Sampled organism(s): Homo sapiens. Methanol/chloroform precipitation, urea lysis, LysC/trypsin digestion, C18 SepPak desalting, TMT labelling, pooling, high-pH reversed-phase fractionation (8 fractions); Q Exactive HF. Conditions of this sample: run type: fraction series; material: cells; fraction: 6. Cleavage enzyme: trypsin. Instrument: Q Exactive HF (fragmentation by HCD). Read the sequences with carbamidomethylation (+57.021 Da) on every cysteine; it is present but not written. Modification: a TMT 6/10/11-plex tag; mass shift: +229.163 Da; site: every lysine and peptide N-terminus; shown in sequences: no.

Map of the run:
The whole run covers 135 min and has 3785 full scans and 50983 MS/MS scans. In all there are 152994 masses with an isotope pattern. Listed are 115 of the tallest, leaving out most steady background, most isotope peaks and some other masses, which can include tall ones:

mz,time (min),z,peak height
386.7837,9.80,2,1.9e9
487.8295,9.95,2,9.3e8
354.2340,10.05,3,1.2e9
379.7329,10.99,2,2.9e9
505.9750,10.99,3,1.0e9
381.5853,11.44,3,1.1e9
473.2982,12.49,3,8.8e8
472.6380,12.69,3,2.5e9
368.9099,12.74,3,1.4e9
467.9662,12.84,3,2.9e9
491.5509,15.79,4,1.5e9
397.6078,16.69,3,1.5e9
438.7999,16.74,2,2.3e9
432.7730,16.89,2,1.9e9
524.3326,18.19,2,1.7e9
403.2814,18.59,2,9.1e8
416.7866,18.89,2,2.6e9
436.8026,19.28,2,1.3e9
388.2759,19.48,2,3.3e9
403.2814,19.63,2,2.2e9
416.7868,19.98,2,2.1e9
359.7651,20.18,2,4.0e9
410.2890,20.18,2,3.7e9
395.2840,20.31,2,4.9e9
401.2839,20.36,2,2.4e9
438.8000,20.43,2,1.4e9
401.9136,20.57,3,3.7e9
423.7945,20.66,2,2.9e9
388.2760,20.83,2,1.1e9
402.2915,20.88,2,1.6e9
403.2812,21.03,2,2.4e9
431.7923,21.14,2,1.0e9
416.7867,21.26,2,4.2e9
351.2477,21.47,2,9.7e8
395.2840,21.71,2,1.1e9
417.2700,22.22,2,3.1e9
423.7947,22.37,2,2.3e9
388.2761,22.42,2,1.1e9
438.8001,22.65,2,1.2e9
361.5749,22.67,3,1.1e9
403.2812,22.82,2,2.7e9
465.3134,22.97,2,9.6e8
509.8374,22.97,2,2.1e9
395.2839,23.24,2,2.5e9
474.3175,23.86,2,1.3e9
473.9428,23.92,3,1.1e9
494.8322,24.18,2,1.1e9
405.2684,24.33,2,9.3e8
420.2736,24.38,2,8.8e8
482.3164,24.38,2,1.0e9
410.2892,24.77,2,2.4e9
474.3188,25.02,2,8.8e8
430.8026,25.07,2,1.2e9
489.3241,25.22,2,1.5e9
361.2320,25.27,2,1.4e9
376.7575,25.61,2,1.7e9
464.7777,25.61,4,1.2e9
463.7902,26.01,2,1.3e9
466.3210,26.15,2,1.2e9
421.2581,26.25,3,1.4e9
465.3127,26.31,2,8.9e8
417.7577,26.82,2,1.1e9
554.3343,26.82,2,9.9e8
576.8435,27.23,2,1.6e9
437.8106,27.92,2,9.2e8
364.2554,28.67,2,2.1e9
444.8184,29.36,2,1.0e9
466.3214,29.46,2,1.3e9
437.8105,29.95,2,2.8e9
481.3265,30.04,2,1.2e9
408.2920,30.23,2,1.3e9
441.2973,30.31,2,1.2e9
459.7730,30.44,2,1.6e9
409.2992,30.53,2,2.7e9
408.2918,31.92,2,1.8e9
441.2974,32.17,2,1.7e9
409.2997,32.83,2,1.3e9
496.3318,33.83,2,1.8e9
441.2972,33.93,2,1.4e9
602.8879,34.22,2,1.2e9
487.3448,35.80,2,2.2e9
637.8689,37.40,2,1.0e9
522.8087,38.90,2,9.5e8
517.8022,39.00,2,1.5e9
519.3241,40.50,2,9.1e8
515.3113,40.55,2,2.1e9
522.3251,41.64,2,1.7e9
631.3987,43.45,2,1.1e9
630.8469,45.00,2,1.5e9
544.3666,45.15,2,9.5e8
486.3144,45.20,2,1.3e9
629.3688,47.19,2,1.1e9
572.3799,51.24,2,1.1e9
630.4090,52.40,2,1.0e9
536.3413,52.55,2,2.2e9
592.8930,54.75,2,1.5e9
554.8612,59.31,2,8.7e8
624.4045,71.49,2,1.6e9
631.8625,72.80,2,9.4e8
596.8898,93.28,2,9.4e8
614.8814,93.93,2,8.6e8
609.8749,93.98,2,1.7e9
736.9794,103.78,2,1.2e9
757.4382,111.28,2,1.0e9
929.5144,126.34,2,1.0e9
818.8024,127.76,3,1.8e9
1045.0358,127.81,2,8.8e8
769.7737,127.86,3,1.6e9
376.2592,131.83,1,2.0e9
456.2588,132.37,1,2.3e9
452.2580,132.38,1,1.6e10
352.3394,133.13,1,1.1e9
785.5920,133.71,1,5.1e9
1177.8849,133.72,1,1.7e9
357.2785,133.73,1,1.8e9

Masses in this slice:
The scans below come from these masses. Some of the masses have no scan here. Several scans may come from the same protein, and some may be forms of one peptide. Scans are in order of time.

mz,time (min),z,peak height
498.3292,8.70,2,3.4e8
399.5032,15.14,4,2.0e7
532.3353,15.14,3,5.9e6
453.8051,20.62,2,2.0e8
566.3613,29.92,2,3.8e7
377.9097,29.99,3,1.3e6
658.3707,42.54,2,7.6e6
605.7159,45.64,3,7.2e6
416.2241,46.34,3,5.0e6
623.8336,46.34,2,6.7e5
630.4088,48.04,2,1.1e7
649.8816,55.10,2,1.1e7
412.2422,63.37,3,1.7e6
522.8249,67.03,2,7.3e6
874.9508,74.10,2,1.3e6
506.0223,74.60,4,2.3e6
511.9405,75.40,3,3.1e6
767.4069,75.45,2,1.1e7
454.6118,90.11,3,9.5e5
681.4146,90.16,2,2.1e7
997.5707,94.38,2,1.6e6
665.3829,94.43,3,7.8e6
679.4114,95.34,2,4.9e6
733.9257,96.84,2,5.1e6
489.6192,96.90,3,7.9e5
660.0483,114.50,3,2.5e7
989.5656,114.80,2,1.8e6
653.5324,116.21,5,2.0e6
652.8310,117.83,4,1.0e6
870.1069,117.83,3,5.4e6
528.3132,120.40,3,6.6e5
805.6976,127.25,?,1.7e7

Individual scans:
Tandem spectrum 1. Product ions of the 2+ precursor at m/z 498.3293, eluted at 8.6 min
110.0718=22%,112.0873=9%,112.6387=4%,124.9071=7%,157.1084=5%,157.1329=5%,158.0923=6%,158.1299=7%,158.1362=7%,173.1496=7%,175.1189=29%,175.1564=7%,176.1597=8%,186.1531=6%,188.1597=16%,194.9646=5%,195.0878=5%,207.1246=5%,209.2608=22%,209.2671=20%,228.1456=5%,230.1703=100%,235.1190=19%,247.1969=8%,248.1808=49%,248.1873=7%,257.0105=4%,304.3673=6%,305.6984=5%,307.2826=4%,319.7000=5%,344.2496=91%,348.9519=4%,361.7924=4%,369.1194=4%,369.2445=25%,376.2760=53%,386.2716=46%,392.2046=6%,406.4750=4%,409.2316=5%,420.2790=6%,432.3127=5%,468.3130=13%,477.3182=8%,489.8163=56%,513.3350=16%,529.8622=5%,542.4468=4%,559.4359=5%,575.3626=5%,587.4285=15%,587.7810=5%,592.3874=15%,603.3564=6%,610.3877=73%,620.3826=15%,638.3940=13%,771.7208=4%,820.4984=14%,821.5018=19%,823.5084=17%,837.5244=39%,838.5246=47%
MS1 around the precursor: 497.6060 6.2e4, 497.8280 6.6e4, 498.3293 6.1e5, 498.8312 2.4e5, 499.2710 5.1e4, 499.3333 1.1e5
Marked peaks: no ion series assigned
Candidates: none found

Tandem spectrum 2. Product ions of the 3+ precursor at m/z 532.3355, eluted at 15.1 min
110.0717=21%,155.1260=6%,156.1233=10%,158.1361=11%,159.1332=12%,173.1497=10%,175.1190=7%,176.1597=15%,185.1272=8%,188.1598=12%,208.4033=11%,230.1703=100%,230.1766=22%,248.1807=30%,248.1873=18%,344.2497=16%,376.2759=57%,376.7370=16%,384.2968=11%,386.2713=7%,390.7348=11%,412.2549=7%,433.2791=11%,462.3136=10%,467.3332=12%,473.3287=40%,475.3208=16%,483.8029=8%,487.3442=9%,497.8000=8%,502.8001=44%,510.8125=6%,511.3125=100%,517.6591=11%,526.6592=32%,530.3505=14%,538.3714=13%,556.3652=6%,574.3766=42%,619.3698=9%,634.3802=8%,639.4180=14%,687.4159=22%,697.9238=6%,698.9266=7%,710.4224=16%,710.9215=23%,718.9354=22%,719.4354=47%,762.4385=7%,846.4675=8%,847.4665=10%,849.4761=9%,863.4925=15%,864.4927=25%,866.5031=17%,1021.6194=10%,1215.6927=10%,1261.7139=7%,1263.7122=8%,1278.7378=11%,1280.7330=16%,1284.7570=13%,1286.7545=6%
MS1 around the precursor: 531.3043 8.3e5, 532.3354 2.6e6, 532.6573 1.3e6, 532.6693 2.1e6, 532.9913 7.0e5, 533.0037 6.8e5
Marked peaks: y1 +K 376.2759; y2 +P 473.3287; y3 +T 574.3766; b1 +R 386.2713; b4 +KYD 1021.6194; b4(2+) 511.3125; y3-H2O 556.3652; b4-NH3(2+) 502.8001; prec-NH3(3+) 526.6592; cleaved tag 230.1703
Candidates:
1. RKYDTPK, probability 0.98

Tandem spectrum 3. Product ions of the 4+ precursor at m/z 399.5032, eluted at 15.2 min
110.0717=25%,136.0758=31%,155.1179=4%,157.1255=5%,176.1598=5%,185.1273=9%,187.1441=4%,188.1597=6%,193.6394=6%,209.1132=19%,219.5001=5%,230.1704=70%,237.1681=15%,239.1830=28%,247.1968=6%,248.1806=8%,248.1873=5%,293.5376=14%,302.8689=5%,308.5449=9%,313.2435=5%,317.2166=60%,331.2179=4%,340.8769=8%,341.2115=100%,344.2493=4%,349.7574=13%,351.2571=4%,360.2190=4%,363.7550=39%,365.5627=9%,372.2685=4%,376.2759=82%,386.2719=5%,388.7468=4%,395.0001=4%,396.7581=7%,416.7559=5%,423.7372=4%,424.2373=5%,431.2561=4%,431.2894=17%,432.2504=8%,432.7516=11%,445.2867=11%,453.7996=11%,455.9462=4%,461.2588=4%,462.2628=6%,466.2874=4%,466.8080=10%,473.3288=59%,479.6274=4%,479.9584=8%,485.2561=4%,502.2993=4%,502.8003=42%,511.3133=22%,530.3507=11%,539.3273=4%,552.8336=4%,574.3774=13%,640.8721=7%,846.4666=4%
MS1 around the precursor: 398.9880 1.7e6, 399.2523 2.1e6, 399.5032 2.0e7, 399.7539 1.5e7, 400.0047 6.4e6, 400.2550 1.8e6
Same neutral mass as scan 2, at another charge and at about the same time. Shared peaks include scan 2's b1, b4(2+), y1, y2 and y3.
Marked peaks: y1 +K 376.2759; y2 +P 473.3288; y2(2+) 237.1681; y3 +T 574.3774; b1 +R 386.2719; b1(2+) 193.6394; b2(2+) +K 372.2685; b3(2+) +Y 453.7996; b3(3+) 302.8689; b4(2+) +D 511.3133; b4(3+) 341.2115; b2-NH3(2+) 363.7550; b3-NH3(2+) 445.2867; b4-NH3(2+) 502.8003; b5-H2O(2+) 552.8336; prec-H2O(4+) 395.0001; imm(Y) 136.0758; cleaved tag 230.1704
Candidates:
1. RKYDTPK, probability 0.98

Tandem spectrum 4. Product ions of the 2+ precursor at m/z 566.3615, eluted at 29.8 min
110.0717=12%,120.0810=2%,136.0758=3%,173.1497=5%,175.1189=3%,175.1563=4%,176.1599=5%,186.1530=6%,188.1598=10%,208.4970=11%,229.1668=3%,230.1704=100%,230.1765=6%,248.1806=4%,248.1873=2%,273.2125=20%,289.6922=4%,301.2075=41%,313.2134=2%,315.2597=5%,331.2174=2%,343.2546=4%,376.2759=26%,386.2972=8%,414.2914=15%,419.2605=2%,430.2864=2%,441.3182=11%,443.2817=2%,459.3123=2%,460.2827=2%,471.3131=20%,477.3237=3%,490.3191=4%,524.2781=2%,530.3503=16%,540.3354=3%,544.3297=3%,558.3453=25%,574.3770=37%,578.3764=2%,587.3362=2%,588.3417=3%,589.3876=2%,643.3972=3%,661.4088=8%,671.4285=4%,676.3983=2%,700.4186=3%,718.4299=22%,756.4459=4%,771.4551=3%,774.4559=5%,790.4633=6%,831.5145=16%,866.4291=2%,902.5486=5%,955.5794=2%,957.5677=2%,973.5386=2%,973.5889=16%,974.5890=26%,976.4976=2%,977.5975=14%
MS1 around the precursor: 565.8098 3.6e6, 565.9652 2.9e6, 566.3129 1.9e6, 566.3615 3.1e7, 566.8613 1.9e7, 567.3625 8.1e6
Marked peaks: y1 +K 376.2759; y2 +T 477.3237; y3 +P 574.3770; y4 +S 661.4088; y5 +G 718.4299; y6 +L 831.5145; b1 +A 301.2075; b2 +L 414.2914; b3 +G 471.3131; b4 +S 558.3453; b6 +PT 756.4459; y2-H2O 459.3123; y4-H2O 643.3972; y5-H2O 700.4186; b4-H2O 540.3354; a1 273.2125; a2 386.2972; a4 530.3503; cleaved tag 230.1704
Candidates:
1. ALGSPTK, probability 0.99

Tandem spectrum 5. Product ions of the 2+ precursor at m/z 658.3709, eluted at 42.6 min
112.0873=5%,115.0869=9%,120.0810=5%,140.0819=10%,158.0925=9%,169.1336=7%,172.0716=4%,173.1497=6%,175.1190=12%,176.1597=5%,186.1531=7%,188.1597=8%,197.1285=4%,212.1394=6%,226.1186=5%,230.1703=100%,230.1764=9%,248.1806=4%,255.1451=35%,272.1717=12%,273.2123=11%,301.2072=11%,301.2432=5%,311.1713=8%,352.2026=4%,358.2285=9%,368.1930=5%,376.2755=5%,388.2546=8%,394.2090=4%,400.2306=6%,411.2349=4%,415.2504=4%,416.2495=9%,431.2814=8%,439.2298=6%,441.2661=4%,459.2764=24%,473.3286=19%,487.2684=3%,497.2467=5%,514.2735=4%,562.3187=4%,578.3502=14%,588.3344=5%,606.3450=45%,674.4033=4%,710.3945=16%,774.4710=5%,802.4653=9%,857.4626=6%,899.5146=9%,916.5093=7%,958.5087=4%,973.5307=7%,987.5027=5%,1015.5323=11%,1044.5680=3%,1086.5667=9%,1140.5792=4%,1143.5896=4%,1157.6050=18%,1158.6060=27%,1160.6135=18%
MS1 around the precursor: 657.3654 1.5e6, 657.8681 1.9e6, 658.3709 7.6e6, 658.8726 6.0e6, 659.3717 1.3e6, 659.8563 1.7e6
Marked peaks: y1 +R 175.1190; y2 +P 272.1717; y4 +GA 400.2306; y5 +N 514.2735; y7 +PV 710.3945; y8 +F 857.4626; y9 +T 958.5087; y10 +G 1015.5323; b1 +A 301.2072; b2 +G 358.2285; b3 +T 459.2764; b4 +F 606.3450; b6 +PV 802.4653; b7 +N 916.5093; b8 +G 973.5307; b9 +A 1044.5680; y1-NH3 158.0925; y2-NH3 255.1451; y5-NH3 497.2467; b3-H2O 441.2661; b4-H2O 588.3344; a1 273.2123; a3 431.2814; a4 578.3502; a6 774.4710; PV-CO internal 169.1336; NG internal 172.0716; PV internal 197.1285; GAP internal 226.1186; PVN internal 311.1713; PVNG internal 368.1930; PVNGA internal 439.2298; imm(R-NH3) 112.0873; imm(F) 120.0810; cleaved tag 230.1703
Candidates:
1. AGTFPVNGAPR, probability 0.99

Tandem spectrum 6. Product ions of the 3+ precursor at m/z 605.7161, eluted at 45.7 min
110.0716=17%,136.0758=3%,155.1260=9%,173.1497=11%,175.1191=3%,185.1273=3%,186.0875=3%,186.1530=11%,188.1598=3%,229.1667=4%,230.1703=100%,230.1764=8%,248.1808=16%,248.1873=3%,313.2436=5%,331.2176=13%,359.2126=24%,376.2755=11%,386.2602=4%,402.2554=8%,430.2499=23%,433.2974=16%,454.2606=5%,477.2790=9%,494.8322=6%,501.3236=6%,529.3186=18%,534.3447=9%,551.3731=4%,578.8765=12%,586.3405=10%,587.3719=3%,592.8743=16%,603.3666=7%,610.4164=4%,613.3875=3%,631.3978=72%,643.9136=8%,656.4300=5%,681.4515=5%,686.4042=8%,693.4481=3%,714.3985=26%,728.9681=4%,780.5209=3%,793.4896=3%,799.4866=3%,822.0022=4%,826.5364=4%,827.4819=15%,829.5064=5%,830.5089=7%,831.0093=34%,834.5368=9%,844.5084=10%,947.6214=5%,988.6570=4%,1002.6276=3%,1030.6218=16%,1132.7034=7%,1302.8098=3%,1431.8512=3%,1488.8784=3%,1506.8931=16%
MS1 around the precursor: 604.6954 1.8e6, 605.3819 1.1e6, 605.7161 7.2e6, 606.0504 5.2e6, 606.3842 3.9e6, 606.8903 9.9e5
Marked peaks: y1 +K 376.2755; y2 +G 433.2974; y3 +T 534.3447; y4 +P 631.3978; y5 +K 988.6570; y5(2+) 494.8322; y6(2+) +L 551.3731; y8(2+) +GQ 643.9136; y9(2+) +V 693.4481; y10(2+) +A 728.9681; b1 +E 359.2126; b2 +A 430.2499; b3 +V 529.3186; b4 +G 586.3405; b5 +Q 714.3985; b6 +L 827.4819; b7(2+) +K 592.8743; y4-H2O 613.3875; a1 331.2176; a2 402.2554; a3 501.3236; a5 686.4042; a6 799.4866; GQ internal 186.0875; GQLK internal 656.4300; cleaved tag 230.1703
Candidates:
1. EAVGQLKPTGK, probability 0.99

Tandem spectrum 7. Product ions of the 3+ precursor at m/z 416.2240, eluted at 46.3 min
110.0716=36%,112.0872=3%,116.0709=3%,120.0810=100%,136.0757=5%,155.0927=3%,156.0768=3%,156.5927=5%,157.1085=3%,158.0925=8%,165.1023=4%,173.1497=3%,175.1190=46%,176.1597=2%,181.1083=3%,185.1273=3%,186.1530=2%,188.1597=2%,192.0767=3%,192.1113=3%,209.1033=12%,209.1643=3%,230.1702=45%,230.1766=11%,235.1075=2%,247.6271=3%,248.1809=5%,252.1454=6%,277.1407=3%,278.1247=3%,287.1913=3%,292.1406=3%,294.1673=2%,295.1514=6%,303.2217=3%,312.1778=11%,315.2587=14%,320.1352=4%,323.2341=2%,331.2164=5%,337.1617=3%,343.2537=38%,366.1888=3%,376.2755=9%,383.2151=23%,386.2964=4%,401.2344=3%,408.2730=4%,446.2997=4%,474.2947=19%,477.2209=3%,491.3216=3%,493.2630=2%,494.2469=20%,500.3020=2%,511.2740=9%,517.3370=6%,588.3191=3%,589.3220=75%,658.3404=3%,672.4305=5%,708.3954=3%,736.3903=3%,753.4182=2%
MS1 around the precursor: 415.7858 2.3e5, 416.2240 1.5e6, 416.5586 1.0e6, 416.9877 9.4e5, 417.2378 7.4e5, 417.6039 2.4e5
Marked peaks: y1 +R 175.1190; y2 +H 312.1778; y2(2+) 156.5927; y3 +A 383.2151; y3(2+) 192.1113; y4 +Q 511.2740; y5 +F 658.3404; b1 +L 343.2537; b2 +M 474.2947; b3 +D 589.3220; b4 +F 736.3903; y1-H2O 157.1085; y1-NH3 158.0925; y2-H2O 294.1673; y2-NH3 295.1514; y3-NH3 366.1888; y4-H2O 493.2630; y4-NH3 494.2469; y4-NH3(2+) 247.6271; a1 315.2587; a2 446.2997; a4 708.3954; AH-CO internal 181.1083; AH internal 209.1033; QAH internal 337.1617; imm(H) 110.0716; imm(R-NH3) 112.0872; imm(F) 120.0810; cleaved tag 230.1702
Candidates:
1. LMDFQAHR, probability 0.99

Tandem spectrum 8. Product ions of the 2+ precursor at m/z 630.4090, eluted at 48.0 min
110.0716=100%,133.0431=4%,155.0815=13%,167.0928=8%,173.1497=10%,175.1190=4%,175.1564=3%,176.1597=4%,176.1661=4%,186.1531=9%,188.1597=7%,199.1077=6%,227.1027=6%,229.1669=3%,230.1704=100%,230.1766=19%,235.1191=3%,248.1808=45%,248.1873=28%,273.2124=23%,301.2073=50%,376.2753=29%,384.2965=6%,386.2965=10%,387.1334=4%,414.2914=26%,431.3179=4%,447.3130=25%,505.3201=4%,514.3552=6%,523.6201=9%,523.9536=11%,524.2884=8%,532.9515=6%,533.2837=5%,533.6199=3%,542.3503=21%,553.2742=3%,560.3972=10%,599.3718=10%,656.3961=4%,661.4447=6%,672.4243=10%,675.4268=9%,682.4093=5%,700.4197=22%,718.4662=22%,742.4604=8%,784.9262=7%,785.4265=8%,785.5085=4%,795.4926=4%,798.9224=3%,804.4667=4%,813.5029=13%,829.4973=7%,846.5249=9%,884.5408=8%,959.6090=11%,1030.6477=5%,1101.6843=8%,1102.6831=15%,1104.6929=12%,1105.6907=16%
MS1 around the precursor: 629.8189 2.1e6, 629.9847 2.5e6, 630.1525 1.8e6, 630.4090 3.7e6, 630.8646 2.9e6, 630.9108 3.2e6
Marked peaks: y1 +K 376.2753; y2 +A 447.3130; y3 +I 560.3972; y4 +T 661.4447; y5 +G 718.4662; y6 +Q 846.5249; y7 +L 959.6090; b1 +A 301.2073; b2 +L 414.2914; b3 +Q 542.3503; b4 +G 599.3718; b5 +T 700.4197; b6 +I 813.5029; b7 +A 884.5408; y6-NH3 829.4973; b5-H2O 682.4093; b6-H2O 795.4926; a1 273.2124; a2 386.2965; a3 514.3552; a5 672.4243; a6 785.5085; cleaved tag 230.1704
Candidates:
1. ALQGTIAK, probability 0.99

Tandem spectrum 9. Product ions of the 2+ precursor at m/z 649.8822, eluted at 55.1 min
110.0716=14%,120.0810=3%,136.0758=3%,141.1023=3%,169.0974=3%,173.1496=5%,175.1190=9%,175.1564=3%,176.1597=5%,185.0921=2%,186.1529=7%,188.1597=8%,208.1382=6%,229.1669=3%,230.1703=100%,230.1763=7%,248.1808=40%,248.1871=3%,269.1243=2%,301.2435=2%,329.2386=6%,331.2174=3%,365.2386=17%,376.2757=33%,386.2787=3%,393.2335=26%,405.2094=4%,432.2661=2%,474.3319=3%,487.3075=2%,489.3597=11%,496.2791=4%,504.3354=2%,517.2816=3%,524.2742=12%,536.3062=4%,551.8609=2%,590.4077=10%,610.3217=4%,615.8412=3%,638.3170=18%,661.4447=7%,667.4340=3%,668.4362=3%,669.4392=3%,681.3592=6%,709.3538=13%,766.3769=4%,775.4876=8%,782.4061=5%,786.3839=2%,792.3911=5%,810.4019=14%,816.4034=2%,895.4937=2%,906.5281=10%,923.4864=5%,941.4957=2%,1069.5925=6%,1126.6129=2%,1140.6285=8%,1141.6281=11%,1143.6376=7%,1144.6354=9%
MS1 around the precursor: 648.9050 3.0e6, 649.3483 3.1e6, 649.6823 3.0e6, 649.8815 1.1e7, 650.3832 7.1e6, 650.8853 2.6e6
Marked peaks: y1 +K 376.2757; y2 +L 489.3597; y3 +T 590.4077; y4 +A 661.4447; y5 +N 775.4876; y6 +M 906.5281; b1 +Y 393.2335; b2 +M 524.2742; b3 +N 638.3170; b4 +A 709.3538; b5 +T 810.4019; b6 +L 923.4864; b5-H2O 792.3911; a1 365.2386; a2 496.2791; a3 610.3217; a4 681.3592; a5 782.4061; a6 895.4937; imm(Y) 136.0758; cleaved tag 230.1703
Candidates:
1. YMNATLK, probability 0.99

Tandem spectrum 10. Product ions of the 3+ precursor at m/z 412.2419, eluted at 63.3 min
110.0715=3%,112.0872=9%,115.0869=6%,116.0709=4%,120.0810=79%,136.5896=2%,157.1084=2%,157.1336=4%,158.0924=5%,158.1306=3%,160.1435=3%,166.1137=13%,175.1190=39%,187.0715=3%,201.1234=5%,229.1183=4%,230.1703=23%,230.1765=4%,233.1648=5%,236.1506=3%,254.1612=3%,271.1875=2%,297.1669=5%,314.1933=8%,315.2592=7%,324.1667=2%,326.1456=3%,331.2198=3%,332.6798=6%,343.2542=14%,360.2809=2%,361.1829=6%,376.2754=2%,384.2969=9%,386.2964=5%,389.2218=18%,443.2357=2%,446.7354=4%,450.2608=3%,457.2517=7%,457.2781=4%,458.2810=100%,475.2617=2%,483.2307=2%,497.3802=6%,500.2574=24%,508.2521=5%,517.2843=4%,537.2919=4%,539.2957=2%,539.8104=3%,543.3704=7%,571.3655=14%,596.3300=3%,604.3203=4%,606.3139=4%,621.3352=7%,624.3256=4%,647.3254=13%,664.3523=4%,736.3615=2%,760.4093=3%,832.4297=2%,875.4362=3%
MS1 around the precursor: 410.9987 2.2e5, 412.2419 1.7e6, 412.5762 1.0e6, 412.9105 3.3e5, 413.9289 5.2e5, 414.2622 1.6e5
Marked peaks: y1 +R 175.1190; y2 +R 331.2198; y2(2+) 166.1137; y4 +GE 517.2843; y5 +F 664.3523; y5(2+) 332.6798; y6(2+) +L 389.2218; y7(2+) +D 446.7354; b1 +L 343.2542; b2 +D 458.2810; b3 +L 571.3655; y1-H2O 157.1084; y1-NH3 158.0924; y2-NH3 314.1933; y3-NH3 443.2357; y4-NH3 500.2574; y5-NH3 647.3254; y5-NH3(2+) 324.1667; y6-NH3 760.4093; y7-NH3 875.4362; a1 315.2592; a3 543.3704; GE internal 187.0715; DL-CO internal 201.1234; DL internal 229.1183; imm(R-NH3) 112.0872; imm(F) 120.0810; cleaved tag 230.1703
Candidates:
1. LDLFGERR, probability 0.99

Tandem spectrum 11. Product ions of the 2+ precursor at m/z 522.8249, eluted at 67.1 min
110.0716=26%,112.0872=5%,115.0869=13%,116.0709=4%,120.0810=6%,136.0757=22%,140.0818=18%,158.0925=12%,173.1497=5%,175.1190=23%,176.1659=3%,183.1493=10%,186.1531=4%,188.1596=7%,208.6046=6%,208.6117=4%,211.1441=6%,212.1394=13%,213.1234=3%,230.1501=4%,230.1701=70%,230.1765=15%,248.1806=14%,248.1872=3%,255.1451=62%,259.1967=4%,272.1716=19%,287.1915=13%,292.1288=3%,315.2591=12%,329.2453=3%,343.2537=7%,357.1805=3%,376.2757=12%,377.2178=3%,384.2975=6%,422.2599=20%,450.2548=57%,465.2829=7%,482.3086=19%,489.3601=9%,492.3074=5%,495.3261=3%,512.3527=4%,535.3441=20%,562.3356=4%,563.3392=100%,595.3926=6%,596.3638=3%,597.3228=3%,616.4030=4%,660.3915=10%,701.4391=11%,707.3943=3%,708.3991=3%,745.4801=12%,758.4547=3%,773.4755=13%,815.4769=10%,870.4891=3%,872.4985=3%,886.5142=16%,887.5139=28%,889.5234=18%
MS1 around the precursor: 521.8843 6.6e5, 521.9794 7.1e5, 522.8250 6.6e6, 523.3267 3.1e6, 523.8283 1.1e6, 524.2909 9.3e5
Marked peaks: y1 +R 175.1190; y2 +P 272.1716; y4 +PL 482.3086; y5 +L 595.3926; y6 +Y 758.4547; b1 +G 287.1915; b2 +Y 450.2548; b3 +L 563.3392; b4 +P 660.3915; b5 +L 773.4755; y1-NH3 158.0925; y2-NH3 255.1451; y4-NH3 465.2829; a1 259.1967; a2 422.2599; a3 535.3441; a5 745.4801; LP-CO internal 183.1493; LP internal 211.1441; imm(R-NH3) 112.0872; imm(Y) 136.0757; cleaved tag 230.1701
Candidates:
1. GYLPLPR, probability 0.99

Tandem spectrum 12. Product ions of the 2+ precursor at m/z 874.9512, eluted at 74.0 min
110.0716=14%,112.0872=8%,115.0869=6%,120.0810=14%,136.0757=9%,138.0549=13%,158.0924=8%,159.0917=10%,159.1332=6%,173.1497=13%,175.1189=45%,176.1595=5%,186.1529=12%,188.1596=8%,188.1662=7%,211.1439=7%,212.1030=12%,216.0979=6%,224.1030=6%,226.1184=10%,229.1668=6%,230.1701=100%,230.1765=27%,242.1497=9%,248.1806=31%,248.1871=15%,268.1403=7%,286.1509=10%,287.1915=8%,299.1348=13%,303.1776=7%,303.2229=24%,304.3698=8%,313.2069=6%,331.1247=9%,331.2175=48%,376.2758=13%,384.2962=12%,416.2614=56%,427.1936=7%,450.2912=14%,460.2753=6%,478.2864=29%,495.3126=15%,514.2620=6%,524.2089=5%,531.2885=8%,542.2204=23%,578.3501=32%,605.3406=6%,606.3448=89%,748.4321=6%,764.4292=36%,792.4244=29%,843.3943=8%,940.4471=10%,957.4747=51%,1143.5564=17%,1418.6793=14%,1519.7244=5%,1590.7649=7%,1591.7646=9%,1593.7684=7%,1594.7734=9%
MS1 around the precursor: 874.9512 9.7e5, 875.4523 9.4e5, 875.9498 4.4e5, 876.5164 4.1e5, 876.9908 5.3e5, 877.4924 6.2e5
Marked peaks: y1 +R 175.1189; y2 +Q 303.1776; y3 +I 416.2614; y4 +D 531.2885; y8 957.4747; y9 +W 1143.5564; y11 +FQ 1418.6793; b1 +T 331.2175; b2 +F 478.2864; b3 +Q 606.3448; b4 +W 792.4244; y1-NH3 158.0924; y2-NH3 286.1509; y4-NH3 514.2620; y7-NH3 843.3943; y8-NH3 940.4471; b2-H2O 460.2753; a1 303.2229; a2 450.2912; a3 578.3501; a4 764.4292; PN internal 212.1030; SQ internal 216.0979; IQ internal 242.1497; PNS internal 299.1348; SQD internal 331.1247; PNSQ internal 427.1936; PNSQD internal 542.2204; imm(R-NH3) 112.0872; imm(F) 120.0810; imm(W) 159.0917; cleaved tag 230.1701
Candidates:
1. TFQWPNSQDIQR, probability 0.99

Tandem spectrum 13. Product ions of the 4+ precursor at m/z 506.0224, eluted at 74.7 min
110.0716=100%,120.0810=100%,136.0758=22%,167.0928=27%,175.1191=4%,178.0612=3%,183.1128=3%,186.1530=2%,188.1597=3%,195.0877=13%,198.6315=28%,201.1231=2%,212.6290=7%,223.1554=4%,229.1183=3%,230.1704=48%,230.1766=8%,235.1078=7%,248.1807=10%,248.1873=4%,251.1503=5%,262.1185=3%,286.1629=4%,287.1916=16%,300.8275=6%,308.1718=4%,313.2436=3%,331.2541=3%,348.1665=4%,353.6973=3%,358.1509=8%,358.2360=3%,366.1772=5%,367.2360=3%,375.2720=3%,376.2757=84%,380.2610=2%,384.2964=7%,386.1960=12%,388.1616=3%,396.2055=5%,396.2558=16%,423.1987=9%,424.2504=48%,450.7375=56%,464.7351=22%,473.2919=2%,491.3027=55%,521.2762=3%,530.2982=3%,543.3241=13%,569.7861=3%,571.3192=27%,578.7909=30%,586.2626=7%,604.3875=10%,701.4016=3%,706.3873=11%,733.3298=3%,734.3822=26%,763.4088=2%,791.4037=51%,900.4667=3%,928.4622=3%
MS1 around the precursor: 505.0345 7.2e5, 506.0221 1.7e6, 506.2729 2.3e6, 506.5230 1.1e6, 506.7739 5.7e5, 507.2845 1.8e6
Marked peaks: y1 +K 376.2757; y2 +D 491.3027; y3 +L 604.3875; b1 +G 287.1916; b2 +H 424.2504; b2(2+) 212.6290; b3 +F 571.3192; b3(2+) 286.1629; b4 +Y 734.3822; b5 +G 791.4037; b5(2+) 396.2055; b6 +H 928.4622; b6(2+) 464.7351; b7(2+) +L 521.2762; b8(2+) +D 578.7909; b8(3+) 386.1960; y2-H2O 473.2919; y4-NH3 701.4016; b8-H2O(2+) 569.7861; a2 396.2558; a3 543.3241; a4 706.3873; a5 763.4088; a6 900.4667; GH-CO internal 167.0928; GH internal 195.0877; LD-CO internal 201.1231; HL-CO internal 223.1554; LD internal 229.1183; HL internal 251.1503; FN internal 262.1185; GHL internal 308.1718; YGH internal 358.1509; HLD internal 366.1772; GHLD internal 423.1987; imm(H) 110.0716; imm(F) 120.0810; imm(Y) 136.0758; cleaved tag 230.1704
Candidates:
1. GHFYGHLDFNLDK, probability 0.99

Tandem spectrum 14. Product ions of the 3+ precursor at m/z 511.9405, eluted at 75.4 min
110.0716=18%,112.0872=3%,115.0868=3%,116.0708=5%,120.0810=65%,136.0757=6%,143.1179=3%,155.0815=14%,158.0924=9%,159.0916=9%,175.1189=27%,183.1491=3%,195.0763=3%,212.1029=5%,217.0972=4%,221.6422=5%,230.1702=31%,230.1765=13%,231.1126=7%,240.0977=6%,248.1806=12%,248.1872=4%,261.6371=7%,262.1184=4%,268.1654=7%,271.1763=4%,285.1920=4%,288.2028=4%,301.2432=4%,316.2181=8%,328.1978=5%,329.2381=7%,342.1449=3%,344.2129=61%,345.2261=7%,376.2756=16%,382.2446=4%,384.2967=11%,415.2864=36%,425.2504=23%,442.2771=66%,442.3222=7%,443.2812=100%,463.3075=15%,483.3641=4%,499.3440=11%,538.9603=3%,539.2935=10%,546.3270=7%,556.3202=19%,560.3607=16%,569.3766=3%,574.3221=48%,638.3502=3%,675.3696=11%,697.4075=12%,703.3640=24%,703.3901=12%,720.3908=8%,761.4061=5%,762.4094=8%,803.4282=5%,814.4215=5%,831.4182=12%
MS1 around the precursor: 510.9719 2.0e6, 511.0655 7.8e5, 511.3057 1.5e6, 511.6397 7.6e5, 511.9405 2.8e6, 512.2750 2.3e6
Marked peaks: y1 +R 175.1189; y2 +L 288.2028; y3 +G 345.2261; y4 +P 442.2771; y4(2+) 221.6422; y5 +N 556.3202; y6 +F 703.3901; b1 +N 344.2129; b2 +V 443.2812; b3 +M 574.3221; b4 +E 703.3640; b5 +Q 831.4182; y1-NH3 158.0924; y2-NH3 271.1763; y3-NH3 328.1978; y4-NH3 425.2504; y5-NH3 539.2935; y7-NH3 814.4215; a1 316.2181; a2 415.2864; a3 546.3270; a4 675.3696; a5 803.4282; PG internal 155.0815; NP internal 212.1029; FN internal 262.1184; PGL internal 268.1654; imm(R-NH3) 112.0872; imm(F) 120.0810; cleaved tag 230.1702
Candidates:
1. NVMEQFNPGLR, probability 0.99

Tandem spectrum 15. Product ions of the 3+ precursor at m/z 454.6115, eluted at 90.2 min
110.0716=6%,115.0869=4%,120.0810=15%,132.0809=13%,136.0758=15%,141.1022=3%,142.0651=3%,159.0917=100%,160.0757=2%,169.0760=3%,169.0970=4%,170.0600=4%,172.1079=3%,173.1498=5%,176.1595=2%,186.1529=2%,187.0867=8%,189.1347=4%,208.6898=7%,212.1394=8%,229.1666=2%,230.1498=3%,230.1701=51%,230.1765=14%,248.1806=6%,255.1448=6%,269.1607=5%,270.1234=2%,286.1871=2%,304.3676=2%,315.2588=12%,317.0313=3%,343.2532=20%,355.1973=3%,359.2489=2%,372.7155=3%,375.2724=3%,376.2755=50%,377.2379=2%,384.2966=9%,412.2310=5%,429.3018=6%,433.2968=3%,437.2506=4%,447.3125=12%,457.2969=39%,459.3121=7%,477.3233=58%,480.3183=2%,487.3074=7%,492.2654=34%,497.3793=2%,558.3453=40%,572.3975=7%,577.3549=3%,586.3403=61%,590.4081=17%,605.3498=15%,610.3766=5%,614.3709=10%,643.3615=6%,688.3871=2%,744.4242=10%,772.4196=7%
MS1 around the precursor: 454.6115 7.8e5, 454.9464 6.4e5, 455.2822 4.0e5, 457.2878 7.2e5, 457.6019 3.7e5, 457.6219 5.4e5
Marked peaks: y1 +K 376.2755; y2 +T 477.3233; y3 +L 590.4081; b1 +I 343.2532; b2 +N 457.2969; b3 +E 586.3403; b4 +W 772.4196; y1-NH3 359.2489; y2-H2O 459.3121; y3-H2O 572.3975; a1 315.2588; a2 429.3018; a3 558.3453; a4 744.4242; imm(W) 159.0917; cleaved tag 230.1701
Candidates:
1. INEWLTK, probability 0.98

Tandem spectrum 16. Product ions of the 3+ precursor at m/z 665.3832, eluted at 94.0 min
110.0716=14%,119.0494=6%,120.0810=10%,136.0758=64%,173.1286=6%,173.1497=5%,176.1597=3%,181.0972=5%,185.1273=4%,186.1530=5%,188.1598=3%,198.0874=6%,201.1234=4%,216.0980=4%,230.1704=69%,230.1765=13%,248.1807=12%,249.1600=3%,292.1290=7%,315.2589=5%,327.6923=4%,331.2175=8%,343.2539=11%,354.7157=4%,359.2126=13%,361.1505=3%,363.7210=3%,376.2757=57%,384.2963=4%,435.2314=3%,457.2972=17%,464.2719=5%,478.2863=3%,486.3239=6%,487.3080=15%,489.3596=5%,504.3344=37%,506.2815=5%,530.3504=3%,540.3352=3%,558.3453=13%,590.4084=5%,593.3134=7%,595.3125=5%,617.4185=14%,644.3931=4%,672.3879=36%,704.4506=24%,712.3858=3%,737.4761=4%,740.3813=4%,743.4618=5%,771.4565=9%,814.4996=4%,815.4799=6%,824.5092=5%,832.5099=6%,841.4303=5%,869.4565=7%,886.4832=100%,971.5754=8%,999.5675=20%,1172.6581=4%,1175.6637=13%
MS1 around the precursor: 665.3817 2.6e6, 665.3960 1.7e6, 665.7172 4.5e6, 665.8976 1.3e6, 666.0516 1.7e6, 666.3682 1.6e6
Marked peaks: y1 +K 376.2757; y2 +Q 504.3344; y3 +L 617.4185; y4 +S 704.4506; y5 +Q 832.5099; b1 +L 343.2539; b2 +N 457.2972; b3 +T 558.3453; b4 +N 672.3879; b5 +V 771.4565; b6 +D 886.4832; b7 +L 999.5675; y2-H2O 486.3239; y2-NH3 487.3080; y5-H2O 814.4996; y5-NH3 815.4799; b3-H2O 540.3352; b6-NH3 869.4565; a1 315.2589; a3 530.3504; a4 644.3931; a5 743.4618; a7 971.5754; SL-CO internal 173.1286; NT-H2O internal 198.0874; SL internal 201.1234; NT internal 216.0980; YQ internal 292.1290; imm(Y) 136.0758; cleaved tag 230.1704
Candidates:
1. LNTNVDLYQSLQK, probability 0.99

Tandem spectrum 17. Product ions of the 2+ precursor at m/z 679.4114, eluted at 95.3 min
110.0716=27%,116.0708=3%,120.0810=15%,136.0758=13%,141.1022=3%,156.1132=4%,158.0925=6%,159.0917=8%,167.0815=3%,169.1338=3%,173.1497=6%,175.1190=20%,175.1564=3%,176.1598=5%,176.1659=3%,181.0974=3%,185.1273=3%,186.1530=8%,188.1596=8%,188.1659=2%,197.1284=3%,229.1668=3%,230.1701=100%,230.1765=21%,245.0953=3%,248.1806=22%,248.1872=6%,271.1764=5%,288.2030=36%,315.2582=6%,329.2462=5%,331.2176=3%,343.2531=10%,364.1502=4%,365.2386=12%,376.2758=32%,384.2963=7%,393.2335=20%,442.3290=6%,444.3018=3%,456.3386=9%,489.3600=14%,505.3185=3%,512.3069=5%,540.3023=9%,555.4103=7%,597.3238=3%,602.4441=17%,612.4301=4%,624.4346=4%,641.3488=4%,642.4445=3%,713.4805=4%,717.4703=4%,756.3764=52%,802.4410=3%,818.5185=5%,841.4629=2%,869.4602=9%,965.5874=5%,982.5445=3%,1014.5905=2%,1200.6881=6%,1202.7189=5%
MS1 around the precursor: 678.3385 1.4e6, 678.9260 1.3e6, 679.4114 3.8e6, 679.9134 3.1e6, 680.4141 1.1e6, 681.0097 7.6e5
Marked peaks: y1 +K 376.2758; y2 +I 489.3600; y3 +I 602.4441; y4 +D 717.4703; y5 +T 818.5185; y6 +F 965.5874; b1 +Y 393.2335; b2 +F 540.3023; b3 +T 641.3488; b4 +D 756.3764; b5 +I 869.4602; b6 +I 982.5445; a1 365.2386; a2 512.3069; a5 841.4629; FTD internal 364.1502; imm(F) 120.0810; imm(Y) 136.0758; cleaved tag 230.1701
Candidates:
1. YFTDIIK, probability 0.99

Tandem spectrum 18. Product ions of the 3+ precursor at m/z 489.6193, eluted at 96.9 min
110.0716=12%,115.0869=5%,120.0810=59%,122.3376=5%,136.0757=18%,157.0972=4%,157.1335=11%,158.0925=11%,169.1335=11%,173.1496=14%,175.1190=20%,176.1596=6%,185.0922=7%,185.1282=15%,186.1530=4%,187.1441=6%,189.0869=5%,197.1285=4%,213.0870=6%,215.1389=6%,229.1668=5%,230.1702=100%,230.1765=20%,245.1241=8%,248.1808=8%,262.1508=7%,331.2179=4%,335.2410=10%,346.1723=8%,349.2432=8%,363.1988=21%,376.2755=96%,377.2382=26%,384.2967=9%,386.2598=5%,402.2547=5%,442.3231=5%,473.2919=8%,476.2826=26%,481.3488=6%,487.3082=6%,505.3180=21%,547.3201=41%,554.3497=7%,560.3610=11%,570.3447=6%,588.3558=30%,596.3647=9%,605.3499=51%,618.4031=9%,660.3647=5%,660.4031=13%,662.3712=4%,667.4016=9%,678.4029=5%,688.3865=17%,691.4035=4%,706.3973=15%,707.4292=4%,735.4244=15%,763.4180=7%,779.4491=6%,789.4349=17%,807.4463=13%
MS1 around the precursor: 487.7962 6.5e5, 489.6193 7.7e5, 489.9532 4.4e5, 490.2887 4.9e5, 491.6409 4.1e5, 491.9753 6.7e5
Marked peaks: y1 +R 175.1190; y2 +S 262.1508; y3 +T 363.1988; y4 +I 476.2826; y5 +A 547.3201; y6 +L 660.4031; b1 +F 377.2382; b3 +ID 605.3499; b4 +T 706.3973; b5 +T 807.4463; y1-NH3 158.0925; y2-NH3 245.1241; y3-NH3 346.1723; b4-H2O 688.3865; b5-H2O 789.4349; a1 349.2432; a4 678.4029; a5 779.4491; imm(F) 120.0810; cleaved tag 230.1702
Candidates:
1. FIDTTLAITSR, probability 0.99

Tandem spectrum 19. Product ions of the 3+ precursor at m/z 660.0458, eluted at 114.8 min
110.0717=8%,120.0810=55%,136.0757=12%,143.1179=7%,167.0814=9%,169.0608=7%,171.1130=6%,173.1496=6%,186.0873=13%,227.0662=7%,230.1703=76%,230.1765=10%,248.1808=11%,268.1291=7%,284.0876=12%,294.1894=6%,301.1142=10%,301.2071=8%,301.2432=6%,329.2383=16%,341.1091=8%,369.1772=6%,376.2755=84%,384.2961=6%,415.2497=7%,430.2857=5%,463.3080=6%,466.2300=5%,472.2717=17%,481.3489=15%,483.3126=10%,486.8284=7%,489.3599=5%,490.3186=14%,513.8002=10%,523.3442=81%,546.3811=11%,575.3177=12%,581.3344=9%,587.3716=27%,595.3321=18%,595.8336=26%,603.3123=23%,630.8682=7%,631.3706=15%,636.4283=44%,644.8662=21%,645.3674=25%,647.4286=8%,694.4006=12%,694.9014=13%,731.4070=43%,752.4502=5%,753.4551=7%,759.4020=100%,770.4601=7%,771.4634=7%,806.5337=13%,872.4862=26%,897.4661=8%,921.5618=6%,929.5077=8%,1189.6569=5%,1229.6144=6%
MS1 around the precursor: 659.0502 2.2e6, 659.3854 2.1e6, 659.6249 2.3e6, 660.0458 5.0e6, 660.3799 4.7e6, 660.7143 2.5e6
Marked peaks: y1 +K 376.2755; y2 +F 523.3442; y3 +L 636.4283; y5 +GL 806.5337; y6 +D 921.5618; b1 +A 301.2071; b2 +N 415.2497; b3 +G 472.2717; b4 +M 603.3123; b6 +GV 759.4020; b7 +I 872.4862; b8 +G 929.5077; b11 +QDG 1229.6144; a4 575.3177; a6 731.4070; IG-CO internal 143.1179; IG internal 171.1130; GQ internal 186.0873; GQD internal 301.1142; imm(F) 120.0810; cleaved tag 230.1703
Candidates:
1. ANGMGVIGQDGLLFK, probability 0.99

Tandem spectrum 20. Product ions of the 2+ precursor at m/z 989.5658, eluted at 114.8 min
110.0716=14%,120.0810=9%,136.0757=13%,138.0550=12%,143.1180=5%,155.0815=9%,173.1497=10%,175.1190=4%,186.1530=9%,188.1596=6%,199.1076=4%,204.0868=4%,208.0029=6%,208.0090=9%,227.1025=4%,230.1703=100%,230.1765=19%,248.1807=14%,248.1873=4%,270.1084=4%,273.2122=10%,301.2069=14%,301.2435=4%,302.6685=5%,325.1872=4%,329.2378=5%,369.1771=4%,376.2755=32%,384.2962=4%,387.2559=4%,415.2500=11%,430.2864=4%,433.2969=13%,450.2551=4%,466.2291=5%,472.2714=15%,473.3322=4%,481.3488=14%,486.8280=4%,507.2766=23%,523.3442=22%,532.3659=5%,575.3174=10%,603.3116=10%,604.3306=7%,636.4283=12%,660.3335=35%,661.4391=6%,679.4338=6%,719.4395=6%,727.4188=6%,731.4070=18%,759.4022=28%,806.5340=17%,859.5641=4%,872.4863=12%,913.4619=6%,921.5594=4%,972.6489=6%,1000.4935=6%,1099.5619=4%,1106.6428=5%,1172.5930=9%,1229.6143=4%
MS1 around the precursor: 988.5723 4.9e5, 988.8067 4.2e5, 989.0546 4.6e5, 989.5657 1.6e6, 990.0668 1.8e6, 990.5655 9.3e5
Same neutral mass as scan 19, in a different charge state and at about the same time. Recurring here: scan 19's b6, b7, b11, y1, y2, y3, y5 and y6.
Marked peaks: y1 +K 376.2755; y2 +F 523.3442; y3 +L 636.4283; y5 +GL 806.5340; y6 +D 921.5594; y8 +GQ 1106.6428; b1 +A 301.2069; b2 +N 415.2500; b3 +G 472.2714; b4 +M 603.3116; b5 +G 660.3335; b6 +V 759.4022; b7 +I 872.4863; b10 +GQD 1172.5930; b11 +G 1229.6143; a1 273.2122; a2 387.2559; a4 575.3174; a6 731.4070; imm(F) 120.0810; cleaved tag 230.1703
Candidates:
1. ANGMGVIGQDGLLFK, probability 0.99
Apparently also in the isolation window: YGGPPPDSVYSGVQPGIGTEVFVGK, charge 3, m/z 989.20; its peaks: y2 433.2969; b2 450.2551; b3 507.2766; y3 532.3659; b4 604.3306; y4 679.4338; b7 913.4619; b8 1000.4935; b9 1099.5619

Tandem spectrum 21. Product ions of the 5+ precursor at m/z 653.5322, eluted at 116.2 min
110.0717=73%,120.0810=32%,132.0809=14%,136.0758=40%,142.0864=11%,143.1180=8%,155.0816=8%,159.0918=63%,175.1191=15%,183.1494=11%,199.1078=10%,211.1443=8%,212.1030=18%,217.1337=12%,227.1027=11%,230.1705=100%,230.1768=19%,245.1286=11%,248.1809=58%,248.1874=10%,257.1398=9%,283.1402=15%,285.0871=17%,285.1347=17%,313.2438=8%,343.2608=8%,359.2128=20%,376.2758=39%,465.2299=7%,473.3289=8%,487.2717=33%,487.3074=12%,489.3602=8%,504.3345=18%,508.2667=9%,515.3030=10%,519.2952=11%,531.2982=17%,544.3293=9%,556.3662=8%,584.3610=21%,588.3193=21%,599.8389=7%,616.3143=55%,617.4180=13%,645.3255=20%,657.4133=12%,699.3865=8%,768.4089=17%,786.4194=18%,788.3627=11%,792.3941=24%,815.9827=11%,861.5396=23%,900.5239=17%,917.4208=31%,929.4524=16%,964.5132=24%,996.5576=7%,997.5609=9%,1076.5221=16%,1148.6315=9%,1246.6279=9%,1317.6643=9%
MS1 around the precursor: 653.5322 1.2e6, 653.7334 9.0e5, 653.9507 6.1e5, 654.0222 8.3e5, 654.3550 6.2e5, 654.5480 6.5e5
Marked peaks: y1 +R 175.1191; y3 +FW 508.2667; y4 +H 645.3255; y5 +F 792.3941; y6 +H 929.4524; y6(2+) 465.2299; y7 +F 1076.5221; y9 +GI 1246.6279; y10 +A 1317.6643; b1 +E 359.2128; b2 +Q 487.2717; b3 +E 616.3143; b5 +WD 917.4208; a3 588.3193; PE-CO internal 199.1078; PN internal 212.1030; PE internal 227.1027; FH-CO internal 257.1398; PNA internal 283.1402; FH internal 285.1347; EK internal 487.3074; PEK internal 584.3610; DPEK internal 699.3865; imm(H) 110.0717; imm(F) 120.0810; imm(Y) 136.0758; imm(W) 159.0918; cleaved tag 230.1705
Candidates:
1. EQEWDPEKPNAYAGIFHFHFWR with an M+1 precursor, probability 0.98

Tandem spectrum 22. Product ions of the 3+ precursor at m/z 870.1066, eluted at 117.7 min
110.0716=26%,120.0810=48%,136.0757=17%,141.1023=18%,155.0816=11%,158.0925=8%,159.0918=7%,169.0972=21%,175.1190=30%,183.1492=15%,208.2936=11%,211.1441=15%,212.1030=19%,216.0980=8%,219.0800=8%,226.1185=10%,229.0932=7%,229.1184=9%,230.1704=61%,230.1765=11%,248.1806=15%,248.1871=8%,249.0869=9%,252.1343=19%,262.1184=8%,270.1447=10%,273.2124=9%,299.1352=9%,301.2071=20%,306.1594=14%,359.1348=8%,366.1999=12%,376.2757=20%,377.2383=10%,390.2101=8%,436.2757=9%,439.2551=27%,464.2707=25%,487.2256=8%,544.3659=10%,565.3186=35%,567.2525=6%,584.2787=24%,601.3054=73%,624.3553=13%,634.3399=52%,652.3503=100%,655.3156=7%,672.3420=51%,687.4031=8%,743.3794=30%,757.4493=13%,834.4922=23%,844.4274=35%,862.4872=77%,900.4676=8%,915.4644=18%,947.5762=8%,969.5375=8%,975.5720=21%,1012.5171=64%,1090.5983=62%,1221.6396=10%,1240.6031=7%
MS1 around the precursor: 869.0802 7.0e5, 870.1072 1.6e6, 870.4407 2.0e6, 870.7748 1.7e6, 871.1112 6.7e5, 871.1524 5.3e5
Marked peaks: y1 +R 175.1190; y3 +SQ 390.2101; y5 +PN 601.3054; y6 +A 672.3420; y7 +A 743.3794; y8 +T 844.4274; y9 +A 915.4644; y10 +P 1012.5171; y12 +NN 1240.6031; b1 +A 301.2071; b2 +Y 464.2707; b3 +T 565.3186; b4 +S 652.3503; b6 +PL 862.4872; b7 +I 975.5720; b8 +D 1090.5983; b9 +M 1221.6396; y1-NH3 158.0925; y4-NH3 487.2256; y5-NH3 584.2787; y6-NH3 655.3156; b4-H2O 634.3399; a1 273.2124; a2 436.2757; a4 624.3553; a6 834.4922; a7 947.5762; PA-CO internal 141.1023; PA internal 169.0972; PL-CO internal 183.1492; PL internal 211.1441; NP internal 212.1030; SQ internal 216.0980; NN internal 229.0932; ID internal 229.1184; PAT-H2O internal 252.1343; FN internal 262.1184; PAT internal 270.1447; PNS internal 299.1352; PLID internal 439.2551; imm(F) 120.0810; imm(Y) 136.0757; cleaved tag 230.1704
Candidates:
1. AYTSPLIDMFNNPATAAPNSQR, probability 0.99

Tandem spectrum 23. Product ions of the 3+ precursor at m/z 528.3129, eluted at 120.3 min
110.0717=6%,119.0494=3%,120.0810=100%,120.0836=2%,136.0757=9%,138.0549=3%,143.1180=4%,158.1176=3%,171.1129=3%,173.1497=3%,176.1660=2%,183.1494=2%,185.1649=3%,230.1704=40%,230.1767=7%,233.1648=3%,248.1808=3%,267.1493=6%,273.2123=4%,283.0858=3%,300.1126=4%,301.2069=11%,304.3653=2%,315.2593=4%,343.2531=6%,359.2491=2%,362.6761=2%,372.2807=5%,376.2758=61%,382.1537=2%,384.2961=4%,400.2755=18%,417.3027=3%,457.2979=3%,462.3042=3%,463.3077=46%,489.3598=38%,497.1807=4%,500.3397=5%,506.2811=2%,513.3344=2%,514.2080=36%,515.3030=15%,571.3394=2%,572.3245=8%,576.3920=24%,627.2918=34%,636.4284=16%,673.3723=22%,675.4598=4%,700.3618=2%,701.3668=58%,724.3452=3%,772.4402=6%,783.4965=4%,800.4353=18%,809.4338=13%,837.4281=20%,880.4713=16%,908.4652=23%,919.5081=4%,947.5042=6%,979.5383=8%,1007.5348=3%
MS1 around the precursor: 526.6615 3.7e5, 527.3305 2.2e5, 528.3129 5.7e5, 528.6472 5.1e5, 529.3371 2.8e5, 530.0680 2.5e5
Marked peaks: y1 +K 376.2758; y2 +L 489.3598; y3 +F 636.4284; y4 +F 783.4965; b1 +L 343.2531; b2 +G 400.2755; b3 +D 515.3030; b4 +G 572.3245; b5 +E 701.3668; b6 +V 800.4353; b7 +F 947.5042; y1-NH3 359.2491; a1 315.2593; a2 372.2807; a5 673.3723; a6 772.4402; a7 919.5081; imm(F) 120.0810; cleaved tag 230.1704
Candidates:
1. LGDGEVFFLK, probability 0.99

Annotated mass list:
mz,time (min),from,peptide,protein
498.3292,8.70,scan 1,unassigned,-
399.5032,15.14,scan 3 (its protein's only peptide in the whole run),RKYDTPK,SSR2 (rests on one peptide)
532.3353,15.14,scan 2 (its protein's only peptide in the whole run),RKYDTPK,SSR2 (rests on one peptide)
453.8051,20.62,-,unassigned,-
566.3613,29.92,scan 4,ALGSPTK,NANS
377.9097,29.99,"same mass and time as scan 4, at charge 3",ALGSPTK,NANS
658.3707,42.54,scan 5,AGTFPVNGAPR,FLVCR1
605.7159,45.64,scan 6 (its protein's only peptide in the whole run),EAVGQLKPTGK,NES (rests on one peptide)
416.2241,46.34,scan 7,LMDFQAHR,ARHGAP17
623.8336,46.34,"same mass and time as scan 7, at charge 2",LMDFQAHR,ARHGAP17
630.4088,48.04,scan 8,ALQGTIAK,MIPEP
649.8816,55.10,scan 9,YMNATLK,BAIAP2L1
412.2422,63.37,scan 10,LDLFGERR,MIPEP
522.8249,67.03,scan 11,GYLPLPR,FLVCR1
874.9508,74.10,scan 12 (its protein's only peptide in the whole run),TFQWPNSQDIQR,ALG10 (or a close relative) (rests on one peptide)
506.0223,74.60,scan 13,GHFYGHLDFNLDK,GYS1
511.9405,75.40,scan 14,NVMEQFNPGLR,BAIAP2L1
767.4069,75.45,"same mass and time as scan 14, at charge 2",NVMEQFNPGLR,BAIAP2L1
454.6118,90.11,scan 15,INEWLTK,CALD1
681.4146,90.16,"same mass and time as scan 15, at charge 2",INEWLTK,CALD1
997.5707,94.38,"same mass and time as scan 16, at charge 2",LNTNVDLYQSLQK,MIPEP
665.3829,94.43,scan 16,LNTNVDLYQSLQK,MIPEP
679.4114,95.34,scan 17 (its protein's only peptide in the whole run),YFTDIIK,CAPN5 (rests on one peptide)
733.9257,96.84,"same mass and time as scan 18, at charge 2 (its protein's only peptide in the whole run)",FIDTTLAITSR,TIMM8B (rests on one peptide)
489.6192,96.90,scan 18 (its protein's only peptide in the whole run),FIDTTLAITSR,TIMM8B (rests on one peptide)
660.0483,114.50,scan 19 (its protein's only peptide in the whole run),ANGMGVIGQDGLLFK,EXOSC3 (rests on one peptide)
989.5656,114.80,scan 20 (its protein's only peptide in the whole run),ANGMGVIGQDGLLFK,EXOSC3 (rests on one peptide)
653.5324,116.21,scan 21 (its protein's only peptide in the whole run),EQEWDPEKPNAYAGIFHFHFWR with an M+1 precursor,CAPN5 (rests on one peptide)
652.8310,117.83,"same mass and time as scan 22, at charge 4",AYTSPLIDMFNNPATAAPNSQR,BAIAP2L1
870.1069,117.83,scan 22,AYTSPLIDMFNNPATAAPNSQR,BAIAP2L1
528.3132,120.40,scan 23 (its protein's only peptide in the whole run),LGDGEVFFLK,ARHGAP10 (rests on one peptide)
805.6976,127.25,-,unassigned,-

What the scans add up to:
- Scans 5 and 11: 2 peptides of Choline/ethanolamine transporter FLVCR1 (FLVCR1, Q9Y5Y0). These scans cover residues 21-27 and 44-54 of its 555 residues.
- Scans 8, 10 and 16: 3 peptides of Mitochondrial intermediate peptidase (MIPEP, Q99797). These scans cover residues 56-63, 152-164 and 305-312 of its 713 residues.
- Scans 9, 14 and 22: 3 peptides of BAR/IMD domain-containing adapter protein 2-like 1 (BAIAP2L1, Q9UHR4). These scans cover residues 18-28, 114-120 and 292-313 of its 511 residues.
- Scans 17 and 21: 2 peptides of Calpain-5 (CAPN5, O15484). These scans cover residues 106-127 and 333-339 of its 640 residues.